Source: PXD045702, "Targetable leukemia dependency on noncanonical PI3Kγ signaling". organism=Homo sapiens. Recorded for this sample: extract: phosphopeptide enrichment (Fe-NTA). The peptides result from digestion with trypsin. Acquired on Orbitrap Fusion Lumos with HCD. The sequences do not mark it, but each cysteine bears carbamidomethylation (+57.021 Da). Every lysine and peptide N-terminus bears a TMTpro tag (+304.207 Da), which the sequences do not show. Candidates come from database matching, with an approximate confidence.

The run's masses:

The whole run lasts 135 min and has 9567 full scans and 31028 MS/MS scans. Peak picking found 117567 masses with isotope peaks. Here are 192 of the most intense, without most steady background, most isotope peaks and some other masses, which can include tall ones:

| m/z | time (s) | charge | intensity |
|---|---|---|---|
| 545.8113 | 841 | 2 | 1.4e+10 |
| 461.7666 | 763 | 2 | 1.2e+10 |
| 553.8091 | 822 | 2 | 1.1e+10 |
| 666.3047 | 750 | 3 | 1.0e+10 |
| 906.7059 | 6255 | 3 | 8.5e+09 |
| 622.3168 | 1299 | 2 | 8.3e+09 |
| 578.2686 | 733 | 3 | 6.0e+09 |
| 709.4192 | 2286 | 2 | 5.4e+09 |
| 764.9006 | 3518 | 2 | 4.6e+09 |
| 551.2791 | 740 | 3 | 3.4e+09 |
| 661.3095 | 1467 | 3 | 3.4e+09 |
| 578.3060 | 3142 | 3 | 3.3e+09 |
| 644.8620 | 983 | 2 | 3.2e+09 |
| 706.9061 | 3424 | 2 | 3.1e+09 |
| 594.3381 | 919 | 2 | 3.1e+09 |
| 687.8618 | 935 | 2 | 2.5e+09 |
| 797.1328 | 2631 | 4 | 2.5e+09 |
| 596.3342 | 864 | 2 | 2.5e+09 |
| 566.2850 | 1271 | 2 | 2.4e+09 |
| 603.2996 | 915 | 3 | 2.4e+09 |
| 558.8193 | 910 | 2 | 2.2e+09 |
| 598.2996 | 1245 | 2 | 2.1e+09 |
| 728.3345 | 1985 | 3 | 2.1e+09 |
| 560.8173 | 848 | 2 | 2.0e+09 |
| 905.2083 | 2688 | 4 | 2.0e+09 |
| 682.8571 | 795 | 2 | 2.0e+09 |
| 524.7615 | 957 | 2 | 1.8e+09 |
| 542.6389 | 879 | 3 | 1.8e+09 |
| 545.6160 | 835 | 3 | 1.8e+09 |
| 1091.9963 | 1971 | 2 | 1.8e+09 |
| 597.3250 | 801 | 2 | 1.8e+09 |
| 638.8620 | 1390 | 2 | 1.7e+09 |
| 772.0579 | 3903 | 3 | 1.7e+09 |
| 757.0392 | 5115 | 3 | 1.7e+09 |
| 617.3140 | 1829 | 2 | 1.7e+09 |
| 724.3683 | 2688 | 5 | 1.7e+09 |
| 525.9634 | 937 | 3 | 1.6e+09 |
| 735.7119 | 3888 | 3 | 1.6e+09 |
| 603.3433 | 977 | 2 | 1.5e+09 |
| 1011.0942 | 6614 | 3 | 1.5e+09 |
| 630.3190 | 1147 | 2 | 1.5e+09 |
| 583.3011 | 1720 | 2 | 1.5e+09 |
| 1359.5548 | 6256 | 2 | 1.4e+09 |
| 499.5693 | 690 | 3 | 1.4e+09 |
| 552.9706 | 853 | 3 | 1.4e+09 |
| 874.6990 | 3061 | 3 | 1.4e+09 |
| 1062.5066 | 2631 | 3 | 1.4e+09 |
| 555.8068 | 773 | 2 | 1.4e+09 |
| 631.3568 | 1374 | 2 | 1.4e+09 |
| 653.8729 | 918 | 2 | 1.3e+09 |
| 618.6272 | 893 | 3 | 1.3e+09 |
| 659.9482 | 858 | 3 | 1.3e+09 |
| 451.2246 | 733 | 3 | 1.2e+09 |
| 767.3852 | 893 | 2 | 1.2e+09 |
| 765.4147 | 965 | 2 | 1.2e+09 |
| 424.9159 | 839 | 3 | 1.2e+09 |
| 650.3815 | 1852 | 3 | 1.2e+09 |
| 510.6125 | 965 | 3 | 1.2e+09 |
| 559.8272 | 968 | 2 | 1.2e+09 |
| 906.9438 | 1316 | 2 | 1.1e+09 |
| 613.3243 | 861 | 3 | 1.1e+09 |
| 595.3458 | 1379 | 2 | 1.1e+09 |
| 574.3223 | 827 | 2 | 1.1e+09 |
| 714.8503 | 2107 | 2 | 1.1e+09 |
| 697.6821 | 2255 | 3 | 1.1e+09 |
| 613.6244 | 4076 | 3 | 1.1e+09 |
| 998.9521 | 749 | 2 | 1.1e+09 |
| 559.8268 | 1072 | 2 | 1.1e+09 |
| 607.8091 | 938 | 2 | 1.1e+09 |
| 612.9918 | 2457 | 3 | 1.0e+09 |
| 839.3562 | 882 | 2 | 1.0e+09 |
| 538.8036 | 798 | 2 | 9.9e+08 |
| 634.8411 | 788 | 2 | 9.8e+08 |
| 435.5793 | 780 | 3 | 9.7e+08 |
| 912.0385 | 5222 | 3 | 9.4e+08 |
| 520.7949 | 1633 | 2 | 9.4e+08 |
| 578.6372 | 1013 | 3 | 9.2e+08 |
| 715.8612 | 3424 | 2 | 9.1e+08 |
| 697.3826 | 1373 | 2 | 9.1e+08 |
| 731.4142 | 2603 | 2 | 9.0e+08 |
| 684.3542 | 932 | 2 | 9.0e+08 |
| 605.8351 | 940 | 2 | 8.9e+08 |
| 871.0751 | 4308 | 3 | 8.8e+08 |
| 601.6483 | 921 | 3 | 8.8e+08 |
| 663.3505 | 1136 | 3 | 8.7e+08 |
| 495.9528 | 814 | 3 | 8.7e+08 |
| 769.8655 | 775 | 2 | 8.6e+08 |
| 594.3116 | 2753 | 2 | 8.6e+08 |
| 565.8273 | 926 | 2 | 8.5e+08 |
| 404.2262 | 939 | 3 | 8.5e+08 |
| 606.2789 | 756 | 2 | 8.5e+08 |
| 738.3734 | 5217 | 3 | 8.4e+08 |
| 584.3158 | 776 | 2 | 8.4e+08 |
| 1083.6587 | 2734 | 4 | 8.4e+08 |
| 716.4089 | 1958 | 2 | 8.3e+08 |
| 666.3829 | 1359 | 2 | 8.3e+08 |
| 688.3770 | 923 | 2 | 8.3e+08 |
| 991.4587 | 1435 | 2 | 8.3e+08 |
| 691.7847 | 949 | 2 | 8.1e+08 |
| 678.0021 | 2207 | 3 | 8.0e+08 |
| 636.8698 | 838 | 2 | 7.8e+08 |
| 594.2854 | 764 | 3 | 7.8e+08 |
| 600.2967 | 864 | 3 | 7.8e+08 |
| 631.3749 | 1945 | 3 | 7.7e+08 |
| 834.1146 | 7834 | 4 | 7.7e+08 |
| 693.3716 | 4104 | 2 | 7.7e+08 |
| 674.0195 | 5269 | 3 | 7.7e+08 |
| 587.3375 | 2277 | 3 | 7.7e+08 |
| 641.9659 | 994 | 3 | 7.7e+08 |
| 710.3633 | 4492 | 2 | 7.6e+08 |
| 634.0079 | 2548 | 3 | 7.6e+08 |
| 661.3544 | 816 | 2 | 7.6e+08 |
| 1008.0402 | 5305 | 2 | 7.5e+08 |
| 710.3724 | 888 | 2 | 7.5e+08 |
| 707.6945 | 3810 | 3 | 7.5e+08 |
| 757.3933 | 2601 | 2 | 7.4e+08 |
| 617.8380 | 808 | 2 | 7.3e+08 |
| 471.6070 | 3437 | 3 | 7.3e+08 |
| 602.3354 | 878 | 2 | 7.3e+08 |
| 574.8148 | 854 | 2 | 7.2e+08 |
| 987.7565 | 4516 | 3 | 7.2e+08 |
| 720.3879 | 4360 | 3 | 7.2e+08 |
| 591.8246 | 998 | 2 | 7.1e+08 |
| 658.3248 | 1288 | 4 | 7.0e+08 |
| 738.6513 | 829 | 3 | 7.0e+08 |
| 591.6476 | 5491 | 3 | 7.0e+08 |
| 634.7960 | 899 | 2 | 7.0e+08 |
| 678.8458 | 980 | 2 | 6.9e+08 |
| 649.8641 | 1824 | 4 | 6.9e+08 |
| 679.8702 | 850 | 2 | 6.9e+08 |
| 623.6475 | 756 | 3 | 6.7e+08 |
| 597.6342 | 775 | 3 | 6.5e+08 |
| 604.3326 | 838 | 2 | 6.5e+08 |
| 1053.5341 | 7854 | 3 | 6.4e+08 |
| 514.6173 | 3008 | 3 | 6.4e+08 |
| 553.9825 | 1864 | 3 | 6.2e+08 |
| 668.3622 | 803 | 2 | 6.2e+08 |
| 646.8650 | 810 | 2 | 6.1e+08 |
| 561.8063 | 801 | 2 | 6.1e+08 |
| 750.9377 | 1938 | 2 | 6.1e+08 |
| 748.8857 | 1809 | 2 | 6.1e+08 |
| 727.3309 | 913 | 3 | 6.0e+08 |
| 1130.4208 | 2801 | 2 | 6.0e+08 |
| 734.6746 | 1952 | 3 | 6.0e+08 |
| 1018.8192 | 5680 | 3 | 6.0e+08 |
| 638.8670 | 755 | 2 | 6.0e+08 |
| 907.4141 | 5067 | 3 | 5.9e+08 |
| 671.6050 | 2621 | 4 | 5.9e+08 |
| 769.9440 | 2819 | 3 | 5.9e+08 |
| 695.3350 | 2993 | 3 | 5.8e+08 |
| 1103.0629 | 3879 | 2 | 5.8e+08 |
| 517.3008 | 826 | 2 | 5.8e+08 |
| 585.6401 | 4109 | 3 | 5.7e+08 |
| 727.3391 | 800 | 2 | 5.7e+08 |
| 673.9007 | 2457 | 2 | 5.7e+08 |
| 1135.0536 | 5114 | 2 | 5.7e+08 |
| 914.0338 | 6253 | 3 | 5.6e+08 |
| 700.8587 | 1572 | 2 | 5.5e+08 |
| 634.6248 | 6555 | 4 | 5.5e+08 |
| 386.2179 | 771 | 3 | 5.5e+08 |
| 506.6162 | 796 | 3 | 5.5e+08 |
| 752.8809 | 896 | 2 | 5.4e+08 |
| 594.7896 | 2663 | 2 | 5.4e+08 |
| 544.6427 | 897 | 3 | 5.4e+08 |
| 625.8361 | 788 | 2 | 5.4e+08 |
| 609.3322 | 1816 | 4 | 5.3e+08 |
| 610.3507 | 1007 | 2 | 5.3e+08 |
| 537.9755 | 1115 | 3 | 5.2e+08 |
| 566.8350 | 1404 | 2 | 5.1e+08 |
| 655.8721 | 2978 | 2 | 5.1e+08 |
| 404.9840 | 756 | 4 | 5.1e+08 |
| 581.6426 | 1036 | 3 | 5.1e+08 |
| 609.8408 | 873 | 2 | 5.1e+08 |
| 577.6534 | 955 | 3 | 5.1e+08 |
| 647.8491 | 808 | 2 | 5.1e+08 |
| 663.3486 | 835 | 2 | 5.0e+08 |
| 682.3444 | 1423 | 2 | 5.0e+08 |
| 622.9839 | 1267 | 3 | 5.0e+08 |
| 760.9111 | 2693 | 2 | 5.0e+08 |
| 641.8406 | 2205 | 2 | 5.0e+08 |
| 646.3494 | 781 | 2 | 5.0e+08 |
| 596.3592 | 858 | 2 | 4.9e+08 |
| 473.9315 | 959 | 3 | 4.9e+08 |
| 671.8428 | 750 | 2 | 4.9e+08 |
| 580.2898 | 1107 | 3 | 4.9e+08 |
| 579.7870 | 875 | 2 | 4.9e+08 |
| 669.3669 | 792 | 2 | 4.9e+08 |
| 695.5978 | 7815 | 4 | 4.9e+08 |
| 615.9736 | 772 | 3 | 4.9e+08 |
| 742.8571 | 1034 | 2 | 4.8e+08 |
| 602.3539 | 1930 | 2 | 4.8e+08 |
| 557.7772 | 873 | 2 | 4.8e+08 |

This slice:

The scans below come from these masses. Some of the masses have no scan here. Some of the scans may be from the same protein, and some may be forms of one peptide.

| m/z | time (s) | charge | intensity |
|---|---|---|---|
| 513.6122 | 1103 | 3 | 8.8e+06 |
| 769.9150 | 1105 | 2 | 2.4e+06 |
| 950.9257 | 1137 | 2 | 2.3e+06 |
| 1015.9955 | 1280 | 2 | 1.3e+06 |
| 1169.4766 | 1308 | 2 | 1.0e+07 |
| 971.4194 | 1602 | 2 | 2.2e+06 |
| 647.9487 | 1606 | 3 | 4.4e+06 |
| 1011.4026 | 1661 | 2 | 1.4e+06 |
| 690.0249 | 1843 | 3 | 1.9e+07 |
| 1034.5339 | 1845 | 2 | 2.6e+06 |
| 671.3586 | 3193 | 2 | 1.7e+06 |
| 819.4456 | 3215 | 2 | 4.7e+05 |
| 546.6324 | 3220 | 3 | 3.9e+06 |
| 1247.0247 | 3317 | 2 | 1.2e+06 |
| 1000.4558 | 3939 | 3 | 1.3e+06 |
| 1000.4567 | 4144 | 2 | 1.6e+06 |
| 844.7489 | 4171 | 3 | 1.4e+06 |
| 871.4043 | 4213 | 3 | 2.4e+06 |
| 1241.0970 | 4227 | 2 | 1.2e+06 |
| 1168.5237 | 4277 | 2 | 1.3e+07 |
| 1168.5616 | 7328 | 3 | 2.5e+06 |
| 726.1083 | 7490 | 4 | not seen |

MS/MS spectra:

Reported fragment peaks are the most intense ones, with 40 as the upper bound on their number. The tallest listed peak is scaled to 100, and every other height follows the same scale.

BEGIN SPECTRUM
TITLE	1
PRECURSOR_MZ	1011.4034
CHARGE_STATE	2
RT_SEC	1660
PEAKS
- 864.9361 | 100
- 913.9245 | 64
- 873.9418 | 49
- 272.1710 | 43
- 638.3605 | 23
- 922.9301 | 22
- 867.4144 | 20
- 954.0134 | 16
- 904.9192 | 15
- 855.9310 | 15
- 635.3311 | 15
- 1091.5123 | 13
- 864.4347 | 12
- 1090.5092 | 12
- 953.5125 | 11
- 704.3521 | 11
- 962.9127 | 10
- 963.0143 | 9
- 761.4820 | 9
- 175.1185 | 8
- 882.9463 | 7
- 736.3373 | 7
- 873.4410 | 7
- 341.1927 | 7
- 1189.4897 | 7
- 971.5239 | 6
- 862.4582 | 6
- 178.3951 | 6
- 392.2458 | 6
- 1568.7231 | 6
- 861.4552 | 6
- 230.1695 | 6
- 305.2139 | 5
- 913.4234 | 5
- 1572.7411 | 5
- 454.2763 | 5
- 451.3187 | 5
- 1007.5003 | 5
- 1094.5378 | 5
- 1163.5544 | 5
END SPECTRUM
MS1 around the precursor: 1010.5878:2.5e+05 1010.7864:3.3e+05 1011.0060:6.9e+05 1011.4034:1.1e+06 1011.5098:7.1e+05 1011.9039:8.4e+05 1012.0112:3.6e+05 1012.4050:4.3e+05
Possible identities:
1) SQDS[Phospho]YPGS[Phospho]PSLS[Phospho]PR [98%]
Peak identities:
  272.1710 y2
  638.3605 y6-98
  867.4144 b5-98
  635.3311 b3
  704.3521 b4-98
  175.1185 y1
  736.3373 y6
  341.1927 y3-98
  392.2458 b1
  305.2139 intact tag
  454.2763 y4-98

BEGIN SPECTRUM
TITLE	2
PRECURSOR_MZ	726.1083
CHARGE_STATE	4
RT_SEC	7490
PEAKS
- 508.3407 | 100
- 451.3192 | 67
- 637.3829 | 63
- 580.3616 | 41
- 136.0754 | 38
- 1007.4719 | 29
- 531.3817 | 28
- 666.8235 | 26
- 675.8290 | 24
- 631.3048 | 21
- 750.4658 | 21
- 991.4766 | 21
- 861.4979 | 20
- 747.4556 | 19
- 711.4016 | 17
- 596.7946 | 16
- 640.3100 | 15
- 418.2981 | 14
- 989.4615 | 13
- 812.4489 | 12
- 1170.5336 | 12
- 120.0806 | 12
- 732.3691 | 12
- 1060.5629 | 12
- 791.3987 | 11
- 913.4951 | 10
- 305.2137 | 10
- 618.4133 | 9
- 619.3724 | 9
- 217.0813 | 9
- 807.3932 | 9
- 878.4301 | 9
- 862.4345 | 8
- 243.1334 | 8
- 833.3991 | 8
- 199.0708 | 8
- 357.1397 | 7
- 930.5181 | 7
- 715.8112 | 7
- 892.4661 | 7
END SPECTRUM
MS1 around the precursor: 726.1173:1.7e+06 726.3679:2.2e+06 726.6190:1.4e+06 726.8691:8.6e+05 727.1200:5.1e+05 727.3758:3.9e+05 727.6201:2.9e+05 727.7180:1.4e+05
Possible identities:
1) IISENS[Phospho]M[Oxidation]DSAISDATSELEGK [80%]
2) IISENSM[Oxidation]DS[Phospho]AISDATSELEGK [5%]
Peak identities for the leading candidate:
  508.3407 y2
  451.3192 y1
  637.3829 y3
  531.3817 b2
  750.4658 y4
  861.4979 b5
  747.4556 b4
  418.2981 b1
  305.2137 intact tag
  618.4133 b3
  619.3724 y3-18
  217.0813 internal SE
  243.1334 internal EL
  199.0708 internal SE-18
  930.5181 b6-98

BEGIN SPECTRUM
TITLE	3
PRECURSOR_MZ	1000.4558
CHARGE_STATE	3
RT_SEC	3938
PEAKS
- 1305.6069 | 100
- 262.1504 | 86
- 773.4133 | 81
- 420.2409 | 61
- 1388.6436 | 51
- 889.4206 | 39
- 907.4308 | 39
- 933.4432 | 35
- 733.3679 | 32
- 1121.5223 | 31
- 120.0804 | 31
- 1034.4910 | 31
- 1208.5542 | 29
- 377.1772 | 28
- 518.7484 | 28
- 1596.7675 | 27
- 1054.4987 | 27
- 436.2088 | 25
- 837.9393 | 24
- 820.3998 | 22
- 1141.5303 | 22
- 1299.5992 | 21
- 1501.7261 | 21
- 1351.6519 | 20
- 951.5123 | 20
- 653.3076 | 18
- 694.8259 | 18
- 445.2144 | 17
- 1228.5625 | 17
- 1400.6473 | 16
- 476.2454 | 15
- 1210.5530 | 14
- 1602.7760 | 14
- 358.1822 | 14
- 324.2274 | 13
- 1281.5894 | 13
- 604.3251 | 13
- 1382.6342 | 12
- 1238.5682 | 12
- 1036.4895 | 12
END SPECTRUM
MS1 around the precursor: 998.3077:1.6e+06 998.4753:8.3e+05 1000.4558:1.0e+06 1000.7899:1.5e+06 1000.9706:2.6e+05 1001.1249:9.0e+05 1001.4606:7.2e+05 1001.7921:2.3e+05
Possible identities:
1) DPSESSFSSATLT[Phospho]PSSTCPSLVDSR [99%]
Peak identities:
  1305.6069 y12
  262.1504 y2
  773.4133 y7
  420.2409 b1
  1388.6436 y13-98
  889.4206 b6-18
  907.4308 b6
  933.4432 y8
  733.3679 b4
  1121.5223 y10
  120.0804 imm. F
  1034.4910 y9
  1208.5542 y11
  377.1772 y3
  1596.7675 b13-98
  1054.4987 b7
  820.3998 b5
  1141.5303 b8
  1299.5992 b10
  1501.7261 y14-98
  653.3076 y12(2+)
  694.8259 y13-98(2+)
  1228.5625 b9
  1400.6473 b11
  476.2454 y4
  1210.5530 b9-18
  1602.7760 y15-98
  1281.5894 b10-18
  604.3251 b3
  1382.6342 b11-18
  1036.4895 b7-18

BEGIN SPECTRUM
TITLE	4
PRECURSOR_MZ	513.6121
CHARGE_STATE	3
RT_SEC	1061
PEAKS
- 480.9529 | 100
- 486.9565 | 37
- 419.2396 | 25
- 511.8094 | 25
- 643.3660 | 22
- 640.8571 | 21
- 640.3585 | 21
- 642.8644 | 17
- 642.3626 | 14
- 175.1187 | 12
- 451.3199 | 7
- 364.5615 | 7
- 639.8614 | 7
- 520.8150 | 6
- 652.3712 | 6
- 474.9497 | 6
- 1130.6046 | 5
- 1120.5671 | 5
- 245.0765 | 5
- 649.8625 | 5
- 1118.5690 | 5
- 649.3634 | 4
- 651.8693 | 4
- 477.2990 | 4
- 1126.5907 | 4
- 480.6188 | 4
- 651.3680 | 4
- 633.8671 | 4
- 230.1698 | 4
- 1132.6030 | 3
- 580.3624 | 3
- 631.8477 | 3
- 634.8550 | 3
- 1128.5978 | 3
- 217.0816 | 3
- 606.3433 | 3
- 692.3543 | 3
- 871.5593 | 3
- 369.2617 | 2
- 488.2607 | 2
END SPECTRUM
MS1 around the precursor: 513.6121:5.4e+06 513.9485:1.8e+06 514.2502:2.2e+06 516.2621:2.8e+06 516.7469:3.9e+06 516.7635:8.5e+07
Possible identities:
1) KSES[Phospho]PFR [99%]
Peak identities:
  480.9529 precursor-98(3+)
  419.2396 y3
  511.8094 b4-98(2+)
  175.1187 y1
  477.2990 b3(2+)
  633.8671 b6-98(2+)
  217.0816 internal SE
  369.2617 b1(2+)
  488.2607 y4-98

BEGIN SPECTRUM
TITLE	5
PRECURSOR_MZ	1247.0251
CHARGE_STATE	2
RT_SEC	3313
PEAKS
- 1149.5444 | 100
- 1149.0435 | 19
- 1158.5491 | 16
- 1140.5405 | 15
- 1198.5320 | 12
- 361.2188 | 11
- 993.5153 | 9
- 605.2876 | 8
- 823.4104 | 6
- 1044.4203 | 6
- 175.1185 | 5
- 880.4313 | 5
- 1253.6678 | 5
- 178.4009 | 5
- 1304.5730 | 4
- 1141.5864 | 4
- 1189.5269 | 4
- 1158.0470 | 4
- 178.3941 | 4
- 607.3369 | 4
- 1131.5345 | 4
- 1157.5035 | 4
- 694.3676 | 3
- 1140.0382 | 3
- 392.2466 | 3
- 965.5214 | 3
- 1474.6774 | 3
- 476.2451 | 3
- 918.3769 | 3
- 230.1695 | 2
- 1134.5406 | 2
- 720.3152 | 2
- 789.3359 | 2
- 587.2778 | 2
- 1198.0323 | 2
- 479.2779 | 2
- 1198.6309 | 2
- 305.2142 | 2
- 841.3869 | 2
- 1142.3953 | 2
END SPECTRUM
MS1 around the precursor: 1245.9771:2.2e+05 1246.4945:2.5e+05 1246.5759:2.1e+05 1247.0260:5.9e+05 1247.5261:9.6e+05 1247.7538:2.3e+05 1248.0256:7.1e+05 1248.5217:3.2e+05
Possible identities:
1) SSQSEGIFLGS[Phospho]ES[Phospho]DEDSVR [99%]
Peak identities:
  361.2188 y3
  993.5153 b7
  605.2876 y5
  823.4104 b5
  175.1185 y1
  880.4313 b6
  1253.6678 b9
  607.3369 b3
  694.3676 b4
  392.2466 b1
  965.5214 a7
  476.2451 y4
  918.3769 y8-98
  720.3152 y6
  789.3359 y7-98
  587.2778 y5-18
  1198.0323 precursor-98(2+)
  479.2779 b2
  305.2142 intact tag
  1142.3953 y10-98

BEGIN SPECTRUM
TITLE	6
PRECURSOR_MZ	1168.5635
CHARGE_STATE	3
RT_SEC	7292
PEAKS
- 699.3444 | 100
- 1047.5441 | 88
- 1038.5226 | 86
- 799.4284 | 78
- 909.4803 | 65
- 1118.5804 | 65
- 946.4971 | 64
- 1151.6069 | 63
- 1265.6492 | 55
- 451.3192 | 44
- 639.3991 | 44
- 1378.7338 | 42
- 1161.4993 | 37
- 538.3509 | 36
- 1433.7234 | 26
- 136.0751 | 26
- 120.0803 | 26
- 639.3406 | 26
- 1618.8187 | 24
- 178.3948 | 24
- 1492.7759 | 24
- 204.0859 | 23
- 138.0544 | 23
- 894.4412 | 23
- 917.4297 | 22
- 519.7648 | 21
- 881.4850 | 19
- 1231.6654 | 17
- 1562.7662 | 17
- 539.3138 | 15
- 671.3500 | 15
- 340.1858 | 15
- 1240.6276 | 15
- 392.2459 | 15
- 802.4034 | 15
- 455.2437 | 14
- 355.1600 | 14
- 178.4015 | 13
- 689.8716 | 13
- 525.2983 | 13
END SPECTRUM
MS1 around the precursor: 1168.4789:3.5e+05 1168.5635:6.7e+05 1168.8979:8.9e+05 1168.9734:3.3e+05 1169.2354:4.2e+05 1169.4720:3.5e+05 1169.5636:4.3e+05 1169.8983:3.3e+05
Possible identities:
1) SFCPIELNINGS[Phospho]PGAESDLATFCTSK [99%]
Peak identities:
  699.3444 b3
  1047.5441 y6
  1038.5226 b6
  799.4284 y4
  909.4803 b5
  1118.5804 y7
  946.4971 y5
  1151.6069 b7
  1265.6492 b8
  451.3192 y1
  639.3991 y3
  1378.7338 b9
  538.3509 y2
  1433.7234 y10
  120.0803 imm. F
  1618.8187 b12-98
  1492.7759 b10
  894.4412 y14(2+)
  881.4850 a5
  1231.6654 y8
  1562.7662 y11
  539.3138 b2
  671.3500 a3
  340.1858 internal PIE
  392.2459 b1
  355.1600 internal PGAE

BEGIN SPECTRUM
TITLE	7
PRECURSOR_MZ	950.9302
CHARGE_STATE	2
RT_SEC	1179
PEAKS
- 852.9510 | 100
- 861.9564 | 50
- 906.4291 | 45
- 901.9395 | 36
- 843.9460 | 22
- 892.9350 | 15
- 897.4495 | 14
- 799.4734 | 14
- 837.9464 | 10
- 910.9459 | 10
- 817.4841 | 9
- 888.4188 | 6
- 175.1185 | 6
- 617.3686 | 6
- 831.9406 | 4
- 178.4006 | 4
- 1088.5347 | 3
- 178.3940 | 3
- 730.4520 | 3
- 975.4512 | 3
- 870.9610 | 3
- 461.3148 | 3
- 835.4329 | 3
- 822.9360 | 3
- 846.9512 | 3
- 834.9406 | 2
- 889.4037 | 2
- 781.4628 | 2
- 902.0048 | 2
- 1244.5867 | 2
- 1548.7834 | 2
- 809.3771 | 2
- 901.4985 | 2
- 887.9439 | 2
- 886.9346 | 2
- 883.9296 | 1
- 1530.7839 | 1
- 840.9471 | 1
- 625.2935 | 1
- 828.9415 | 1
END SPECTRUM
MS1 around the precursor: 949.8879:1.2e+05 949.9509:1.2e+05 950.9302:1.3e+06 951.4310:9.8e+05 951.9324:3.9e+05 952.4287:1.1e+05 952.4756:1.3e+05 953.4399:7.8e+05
Possible identities:
1) RSS[Phospho]LS[Phospho]PPSSAYER [55%]
2) RS[Phospho]SLS[Phospho]PPSSAYER [45%]
Peak identities for the leading candidate:
  906.4291 y8
  901.9395 precursor-98(2+)
  897.4495 b5-98
  888.4188 y8-18
  175.1185 y1
  617.3686 b3-98
  1088.5347 y10-98
  730.4520 b4-98
  975.4512 y9-98
  461.3148 b1
  889.4037 y8-17
  809.3771 y7
  625.2935 y5

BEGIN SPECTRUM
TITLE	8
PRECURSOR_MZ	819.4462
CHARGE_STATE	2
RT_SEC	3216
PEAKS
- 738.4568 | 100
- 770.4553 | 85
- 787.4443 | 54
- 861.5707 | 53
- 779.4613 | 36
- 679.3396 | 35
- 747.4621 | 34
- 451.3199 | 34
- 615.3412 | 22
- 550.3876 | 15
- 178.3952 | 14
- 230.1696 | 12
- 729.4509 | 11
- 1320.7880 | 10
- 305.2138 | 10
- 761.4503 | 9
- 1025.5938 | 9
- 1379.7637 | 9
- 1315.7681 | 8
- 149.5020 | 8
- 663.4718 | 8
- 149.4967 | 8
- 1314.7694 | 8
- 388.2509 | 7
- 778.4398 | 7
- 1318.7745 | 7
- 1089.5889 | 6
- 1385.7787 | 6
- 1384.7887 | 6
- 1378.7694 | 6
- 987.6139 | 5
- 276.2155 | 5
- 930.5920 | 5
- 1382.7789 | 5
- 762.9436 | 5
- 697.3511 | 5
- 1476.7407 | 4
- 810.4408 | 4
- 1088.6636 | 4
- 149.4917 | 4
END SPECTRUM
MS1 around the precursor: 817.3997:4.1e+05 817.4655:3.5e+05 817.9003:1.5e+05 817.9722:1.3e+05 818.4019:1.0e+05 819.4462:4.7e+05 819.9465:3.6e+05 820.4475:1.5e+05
Possible identities:
1) M[Oxidation]TGS[Phospho]PTLVK [98%]
Peak identities:
  770.4553 precursor-98(2+)
  787.4443 precursor-64(2+)
  861.5707 y5
  679.3396 b4-98
  451.3199 y1
  550.3876 y2
  305.2138 intact tag
  663.4718 y3
  1089.5889 b8-98
  987.6139 y7-98
  930.5920 y6-98
  810.4408 precursor-18(2+)
  1088.6636 y8-98

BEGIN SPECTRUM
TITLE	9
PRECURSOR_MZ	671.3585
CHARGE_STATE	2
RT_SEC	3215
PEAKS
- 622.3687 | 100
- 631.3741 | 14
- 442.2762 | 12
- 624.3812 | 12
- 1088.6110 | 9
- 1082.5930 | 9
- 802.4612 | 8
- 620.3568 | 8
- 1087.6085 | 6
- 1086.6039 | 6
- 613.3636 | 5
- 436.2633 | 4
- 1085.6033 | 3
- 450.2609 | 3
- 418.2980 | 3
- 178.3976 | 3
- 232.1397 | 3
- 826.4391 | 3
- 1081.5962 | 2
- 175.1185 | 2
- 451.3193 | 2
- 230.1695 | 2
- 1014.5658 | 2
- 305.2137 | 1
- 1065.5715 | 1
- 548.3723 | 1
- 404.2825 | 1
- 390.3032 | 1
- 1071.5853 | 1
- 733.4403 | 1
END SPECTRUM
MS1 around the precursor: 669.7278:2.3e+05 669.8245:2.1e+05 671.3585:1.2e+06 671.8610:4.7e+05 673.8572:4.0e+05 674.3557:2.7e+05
Possible identities:
1) LSDIS[Phospho]PIGR [99%]
Peak identities:
  622.3687 precursor-98(2+)
  442.2762 y4
  624.3812 y6-98
  802.4612 b5-98
  620.3568 b3
  418.2980 b1
  232.1397 y2
  826.4391 y8-98
  175.1185 y1
  305.2137 intact tag
  390.3032 a1
  733.4403 b4

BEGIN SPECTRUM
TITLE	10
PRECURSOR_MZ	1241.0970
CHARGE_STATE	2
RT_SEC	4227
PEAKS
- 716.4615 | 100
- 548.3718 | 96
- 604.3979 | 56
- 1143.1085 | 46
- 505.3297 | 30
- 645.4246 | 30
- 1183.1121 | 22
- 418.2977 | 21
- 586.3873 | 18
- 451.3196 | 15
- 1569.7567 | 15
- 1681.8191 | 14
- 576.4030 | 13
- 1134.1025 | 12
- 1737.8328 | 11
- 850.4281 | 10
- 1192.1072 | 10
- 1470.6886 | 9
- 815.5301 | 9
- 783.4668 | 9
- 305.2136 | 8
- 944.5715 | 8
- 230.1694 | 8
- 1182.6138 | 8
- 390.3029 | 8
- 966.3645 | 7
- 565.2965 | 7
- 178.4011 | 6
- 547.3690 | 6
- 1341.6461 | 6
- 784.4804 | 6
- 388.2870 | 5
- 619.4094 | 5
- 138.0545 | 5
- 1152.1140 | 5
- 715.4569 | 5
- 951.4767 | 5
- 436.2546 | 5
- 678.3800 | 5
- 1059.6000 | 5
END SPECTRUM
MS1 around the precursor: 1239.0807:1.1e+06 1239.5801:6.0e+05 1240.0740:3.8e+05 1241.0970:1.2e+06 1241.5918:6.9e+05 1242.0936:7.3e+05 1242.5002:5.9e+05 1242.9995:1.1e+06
Possible identities:
1) MEIGDTLSTAEESS[Phospho]PPK isolated at M+1 [50%]
2) MEIGDTLSTAEES[Phospho]SPPK isolated at M+1 [15%]
3) MEIGDTLS[Phospho]TAEESSPPK isolated at M+1 [15%]
Peak identities for the leading candidate:
  548.3718 y2
  645.4246 y3
  451.3196 y1
  850.4281 b5
  305.2136 intact tag
  565.2965 b2
  951.4767 b6
  436.2546 b1
  678.3800 b3

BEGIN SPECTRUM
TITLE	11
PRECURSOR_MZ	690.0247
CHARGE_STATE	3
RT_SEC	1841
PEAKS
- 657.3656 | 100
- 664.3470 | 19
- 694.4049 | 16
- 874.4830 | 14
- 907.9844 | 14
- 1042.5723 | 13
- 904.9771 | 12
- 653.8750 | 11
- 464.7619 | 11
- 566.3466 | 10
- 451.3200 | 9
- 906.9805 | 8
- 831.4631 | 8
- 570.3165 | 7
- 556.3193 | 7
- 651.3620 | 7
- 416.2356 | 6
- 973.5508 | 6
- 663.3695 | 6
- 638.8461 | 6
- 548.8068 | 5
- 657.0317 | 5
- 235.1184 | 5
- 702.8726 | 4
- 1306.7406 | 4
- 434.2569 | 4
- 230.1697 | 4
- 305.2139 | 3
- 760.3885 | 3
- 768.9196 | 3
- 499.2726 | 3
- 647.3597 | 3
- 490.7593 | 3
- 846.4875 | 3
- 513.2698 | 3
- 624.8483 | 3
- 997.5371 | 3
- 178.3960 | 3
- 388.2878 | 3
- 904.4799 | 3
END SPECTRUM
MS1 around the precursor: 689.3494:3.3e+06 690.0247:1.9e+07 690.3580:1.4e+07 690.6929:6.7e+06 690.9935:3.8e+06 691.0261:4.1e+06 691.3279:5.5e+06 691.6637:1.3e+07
Possible identities:
1) ETEPLVS[Phospho]PHQDK [99%]
Peak identities:
  657.3656 precursor-98(3+)
  664.3470 b3
  694.4049 y3
  874.4830 b5
  1042.5723 b7-98
  653.8750 y9-98(2+)
  464.7619 y5(2+)
  566.3466 y2
  451.3200 y1
  831.4631 y4
  416.2356 y4(2+)
  973.5508 b6
  638.8461 b9-98(2+)
  548.8068 y7-98(2+)
  235.1184 internal PH
  1306.7406 y9-98
  434.2569 b1
  305.2139 intact tag
  760.3885 b11-98(2+)
  768.9196 y11-98(2+)
  499.2726 y6-98(2+)
  846.4875 a5
  997.5371 y6-98

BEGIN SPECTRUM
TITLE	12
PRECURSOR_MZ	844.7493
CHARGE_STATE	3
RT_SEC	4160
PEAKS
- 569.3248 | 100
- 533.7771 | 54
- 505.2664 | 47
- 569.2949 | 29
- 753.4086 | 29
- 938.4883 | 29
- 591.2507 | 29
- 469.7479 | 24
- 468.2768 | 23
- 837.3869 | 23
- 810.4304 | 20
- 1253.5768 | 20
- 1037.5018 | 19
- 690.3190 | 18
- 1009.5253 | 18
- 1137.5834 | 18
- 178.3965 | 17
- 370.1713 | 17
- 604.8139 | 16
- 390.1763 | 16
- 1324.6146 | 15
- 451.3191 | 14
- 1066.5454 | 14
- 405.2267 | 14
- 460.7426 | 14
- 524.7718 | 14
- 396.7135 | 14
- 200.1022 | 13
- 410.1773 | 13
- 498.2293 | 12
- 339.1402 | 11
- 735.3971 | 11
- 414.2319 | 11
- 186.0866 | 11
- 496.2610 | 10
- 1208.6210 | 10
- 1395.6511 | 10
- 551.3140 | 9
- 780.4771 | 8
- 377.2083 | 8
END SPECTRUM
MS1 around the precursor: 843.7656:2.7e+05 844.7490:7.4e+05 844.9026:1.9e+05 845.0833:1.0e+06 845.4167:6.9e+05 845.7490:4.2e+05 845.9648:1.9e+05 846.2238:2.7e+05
Possible identities:
1) YTPSGQAGAAASESLFVSNHAY [99%]
Peak identities:
  569.3248 b2
  753.4086 b4
  938.4883 b6
  591.2507 y5
  468.2768 b1
  837.3869 y7
  810.4304 b5
  1253.5768 y11
  1037.5018 y9
  690.3190 y6
  1009.5253 b7
  1137.5834 b9
  370.1713 internal PSGQ
  390.1763 y3
  1324.6146 y12
  1066.5454 b8
  200.1022 internal QA
  410.1773 internal SNHA
  498.2293 internal PSGQAG
  339.1402 internal SNH
  735.3971 b4-18
  186.0866 internal GQ
  1208.6210 b10
  1395.6511 y13
  551.3140 b2-18

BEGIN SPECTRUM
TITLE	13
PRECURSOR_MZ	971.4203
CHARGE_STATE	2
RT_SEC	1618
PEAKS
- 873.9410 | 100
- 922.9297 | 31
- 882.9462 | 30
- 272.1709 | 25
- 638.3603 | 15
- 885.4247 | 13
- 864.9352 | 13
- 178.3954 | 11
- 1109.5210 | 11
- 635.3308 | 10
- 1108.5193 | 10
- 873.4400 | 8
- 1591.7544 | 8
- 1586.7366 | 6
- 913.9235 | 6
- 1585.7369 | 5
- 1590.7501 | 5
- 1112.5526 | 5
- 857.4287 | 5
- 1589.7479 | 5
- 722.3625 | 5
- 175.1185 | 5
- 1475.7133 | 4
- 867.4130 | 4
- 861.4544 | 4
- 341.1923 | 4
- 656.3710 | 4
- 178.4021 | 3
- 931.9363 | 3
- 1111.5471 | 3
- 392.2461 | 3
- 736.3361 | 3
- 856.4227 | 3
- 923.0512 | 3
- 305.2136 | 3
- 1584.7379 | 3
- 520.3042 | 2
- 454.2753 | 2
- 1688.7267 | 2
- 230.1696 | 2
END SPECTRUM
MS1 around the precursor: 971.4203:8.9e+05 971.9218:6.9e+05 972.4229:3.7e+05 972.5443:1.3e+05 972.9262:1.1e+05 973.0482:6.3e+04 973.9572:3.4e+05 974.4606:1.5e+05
Compared with scan 1, this peptide measures about 79.97 Da lighter. The peaks in common include scan 1's b1, b3, y1, y2 and y6.
Possible identities:
1) SQDSYPGS[Phospho]PSLS[Phospho]PR [98%]
Peak identities:
  272.1709 y2
  638.3603 y6-98
  885.4247 b5
  1109.5210 b8-98 isotope
  635.3308 b3
  1108.5193 b8-98
  857.4287 a5
  722.3625 b4
  175.1185 y1
  867.4130 b5-18
  341.1923 y3-98
  392.2461 b1
  736.3361 y6
  305.2136 intact tag
  520.3042 b2
  454.2753 y4-98

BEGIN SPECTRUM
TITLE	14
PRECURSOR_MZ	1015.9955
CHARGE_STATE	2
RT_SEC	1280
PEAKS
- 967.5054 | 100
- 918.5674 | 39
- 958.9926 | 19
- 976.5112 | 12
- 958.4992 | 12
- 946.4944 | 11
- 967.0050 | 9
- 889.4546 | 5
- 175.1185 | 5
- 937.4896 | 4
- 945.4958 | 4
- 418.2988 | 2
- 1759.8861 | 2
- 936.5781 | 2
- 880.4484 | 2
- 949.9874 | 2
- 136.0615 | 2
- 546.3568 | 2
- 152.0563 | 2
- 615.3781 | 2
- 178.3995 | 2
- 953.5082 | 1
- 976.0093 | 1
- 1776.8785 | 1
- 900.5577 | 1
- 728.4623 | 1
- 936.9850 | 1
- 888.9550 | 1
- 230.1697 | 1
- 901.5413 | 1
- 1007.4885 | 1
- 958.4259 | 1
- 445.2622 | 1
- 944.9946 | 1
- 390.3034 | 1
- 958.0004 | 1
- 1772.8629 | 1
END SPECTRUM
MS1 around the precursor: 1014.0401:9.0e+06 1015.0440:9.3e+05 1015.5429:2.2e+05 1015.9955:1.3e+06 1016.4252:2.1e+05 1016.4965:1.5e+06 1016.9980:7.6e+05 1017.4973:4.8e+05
Possible identities:
1) LQS[Phospho]IGTENTEENRR [75%]
2) LQSIGTENT[Phospho]EENRR [5%]
3) LQSIGT[Phospho]ENTEENRR [5%]
Peak identities for the leading candidate:
  967.0050 precursor-98(2+)
  175.1185 y1
  418.2988 b1
  546.3568 b2
  615.3781 b3-98
  728.4623 b4-98
  1007.4885 precursor-17(2+)
  445.2622 y3
  390.3034 a1

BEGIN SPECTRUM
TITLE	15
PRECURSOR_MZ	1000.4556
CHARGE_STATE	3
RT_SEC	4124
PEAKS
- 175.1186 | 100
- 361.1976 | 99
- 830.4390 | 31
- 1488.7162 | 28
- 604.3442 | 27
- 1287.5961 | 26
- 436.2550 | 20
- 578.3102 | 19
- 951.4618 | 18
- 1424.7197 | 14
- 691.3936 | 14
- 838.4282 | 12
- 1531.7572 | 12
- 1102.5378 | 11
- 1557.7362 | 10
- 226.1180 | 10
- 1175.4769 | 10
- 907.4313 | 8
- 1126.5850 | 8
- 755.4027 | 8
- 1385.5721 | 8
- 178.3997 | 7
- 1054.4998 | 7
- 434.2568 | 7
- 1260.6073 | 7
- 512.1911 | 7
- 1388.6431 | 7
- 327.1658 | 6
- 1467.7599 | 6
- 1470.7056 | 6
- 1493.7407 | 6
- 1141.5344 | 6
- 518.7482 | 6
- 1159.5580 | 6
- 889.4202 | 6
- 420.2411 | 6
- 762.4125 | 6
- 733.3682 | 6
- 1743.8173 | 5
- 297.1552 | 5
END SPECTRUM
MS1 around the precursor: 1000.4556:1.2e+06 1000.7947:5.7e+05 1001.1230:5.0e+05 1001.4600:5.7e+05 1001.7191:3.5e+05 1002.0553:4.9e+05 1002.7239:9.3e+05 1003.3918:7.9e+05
Possible identities:
1) DPSESSFSSATLTPSSTCPS[Phospho]LVDSR [40%]
2) DPSESSFSSATLTPSSTCPSLVDS[Phospho]R [35%]
Peak identities for the leading candidate:
  175.1186 y1
  1287.5961 y12-98
  907.4313 b6
  755.4027 y7-98
  1385.5721 y12
  1054.4998 b7
  1388.6431 y13-98
  1141.5344 b8
  889.4202 b6-18
  420.2411 b1
  733.3682 b4

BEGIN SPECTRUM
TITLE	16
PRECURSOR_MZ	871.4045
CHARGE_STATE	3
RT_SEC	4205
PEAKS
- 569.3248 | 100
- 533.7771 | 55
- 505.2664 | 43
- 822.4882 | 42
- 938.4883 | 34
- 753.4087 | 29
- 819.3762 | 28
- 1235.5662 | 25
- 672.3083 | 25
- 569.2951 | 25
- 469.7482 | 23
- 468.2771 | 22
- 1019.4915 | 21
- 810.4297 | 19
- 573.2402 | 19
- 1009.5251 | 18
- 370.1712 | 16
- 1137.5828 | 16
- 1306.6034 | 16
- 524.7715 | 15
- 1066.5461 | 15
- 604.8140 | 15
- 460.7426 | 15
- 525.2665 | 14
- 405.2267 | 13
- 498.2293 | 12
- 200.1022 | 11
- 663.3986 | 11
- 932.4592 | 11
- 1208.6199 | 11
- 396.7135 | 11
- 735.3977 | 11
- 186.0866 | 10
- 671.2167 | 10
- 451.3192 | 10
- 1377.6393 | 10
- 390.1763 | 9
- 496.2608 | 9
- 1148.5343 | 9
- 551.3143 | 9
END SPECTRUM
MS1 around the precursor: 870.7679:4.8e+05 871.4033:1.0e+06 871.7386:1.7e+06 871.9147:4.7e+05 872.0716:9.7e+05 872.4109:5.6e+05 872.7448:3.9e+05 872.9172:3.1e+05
Relative to scan 12, this peptide measures about 79.97 Da heavier. The peaks in common include that scan's b4, b5, b6, b7, b8, b9, b10 and y3. Moved by the same mass: that scan's y5 to 671.2167.
Possible identities:
1) YTPSGQAGAAASESLFVS[Phospho]NHAY [99%]
Peak identities:
  569.3248 b2
  938.4883 b6
  753.4087 b4
  819.3762 y7-98
  1235.5662 y11-98
  672.3083 y6-98
  468.2771 b1
  1019.4915 y9-98
  810.4297 b5
  573.2402 y5-98
  1009.5251 b7
  370.1712 internal PSGQ
  1137.5828 b9
  1306.6034 y12-98
  1066.5461 b8
  498.2293 internal PSGQAG
  200.1022 internal QA
  932.4592 y8-98
  1208.6199 b10
  735.3977 b4-18
  186.0866 internal GQ
  671.2167 y5
  1377.6393 y13-98
  390.1763 y3
  1148.5343 y10-98
  551.3143 b2-18

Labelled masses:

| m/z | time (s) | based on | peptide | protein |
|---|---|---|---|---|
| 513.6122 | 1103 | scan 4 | KSES[Phospho]PFR | SETD2 |
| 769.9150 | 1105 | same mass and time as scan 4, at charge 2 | KSES[Phospho]PFR | SETD2 |
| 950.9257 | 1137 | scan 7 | RSS[Phospho]LS[Phospho]PPSSAYER (site uncertain) | SETD2 |
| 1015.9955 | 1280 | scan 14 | LQS[Phospho]IGTENTEENRR (site uncertain) | ALDOA |
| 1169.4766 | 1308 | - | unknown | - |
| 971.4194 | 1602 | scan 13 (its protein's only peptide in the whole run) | SQDSYPGS[Phospho]PSLS[Phospho]PR | RANBP10 (rests on one peptide) |
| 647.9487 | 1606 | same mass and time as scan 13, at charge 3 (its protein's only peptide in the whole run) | SQDSYPGS[Phospho]PSLS[Phospho]PR | RANBP10 (rests on one peptide) |
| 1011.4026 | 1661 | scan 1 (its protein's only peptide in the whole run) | SQDS[Phospho]YPGS[Phospho]PSLS[Phospho]PR | RANBP10 (rests on one peptide) |
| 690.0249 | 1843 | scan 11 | ETEPLVS[Phospho]PHQDK | SETD2 |
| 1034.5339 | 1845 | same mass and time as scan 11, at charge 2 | ETEPLVS[Phospho]PHQDK | SETD2 |
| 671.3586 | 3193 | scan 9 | LSDIS[Phospho]PIGR | KIF1B |
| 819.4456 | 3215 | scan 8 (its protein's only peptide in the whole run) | M[Oxidation]TGS[Phospho]PTLVK | FOXP4 (rests on one peptide) |
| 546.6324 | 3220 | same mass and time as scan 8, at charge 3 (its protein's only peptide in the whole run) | M[Oxidation]TGS[Phospho]PTLVK | FOXP4 (rests on one peptide) |
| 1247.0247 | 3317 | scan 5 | SSQSEGIFLGS[Phospho]ES[Phospho]DEDSVR | SETD2 |
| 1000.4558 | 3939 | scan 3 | DPSESSFSSATLT[Phospho]PSSTCPSLVDSR | KIF1B |
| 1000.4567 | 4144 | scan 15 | DPSESSFSSATLTPSSTCPS[Phospho]LVDSR (only a guess) | KIF1B, if the peptide is right |
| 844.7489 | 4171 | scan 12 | YTPSGQAGAAASESLFVSNHAY | ALDOA |
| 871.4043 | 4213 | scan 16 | YTPSGQAGAAASESLFVS[Phospho]NHAY | ALDOA |
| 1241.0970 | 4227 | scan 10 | MEIGDTLSTAEESS[Phospho]PPK isolated at M+1 (only a guess) | SETD2, if the peptide is right |
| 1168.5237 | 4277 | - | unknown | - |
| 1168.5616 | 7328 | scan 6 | SFCPIELNINGS[Phospho]PGAESDLATFCTSK | SETD2 |
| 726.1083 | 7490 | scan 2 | IISENS[Phospho]M[Oxidation]DSAISDATSELEGK (site uncertain) | SETD2 |

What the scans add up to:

- Scans 2, 4, 5, 6, 7 and 11: 6 peptides of Histone-lysine N-methyltransferase SETD2 (SETD2, Q9BYW2). These scans cover residues 311-329, 665-690, 741-759, 1883-1903 and 2078-2090 of its 2564 residues. Scan 10 may belong here too.
- Scans 3 and 9: 2 peptides of Kinesin-like protein KIF1B (KIF1B, O60333). These scans cover residues 1609-1642 of its 1816 residues. Scan 15 may belong here too.
- Scans 12, 14 and 16: 2 peptides of Fructose-bisphosphate aldolase A (ALDOA, P04075). These scans cover residues 44-57 and 343-364 of its 364 residues.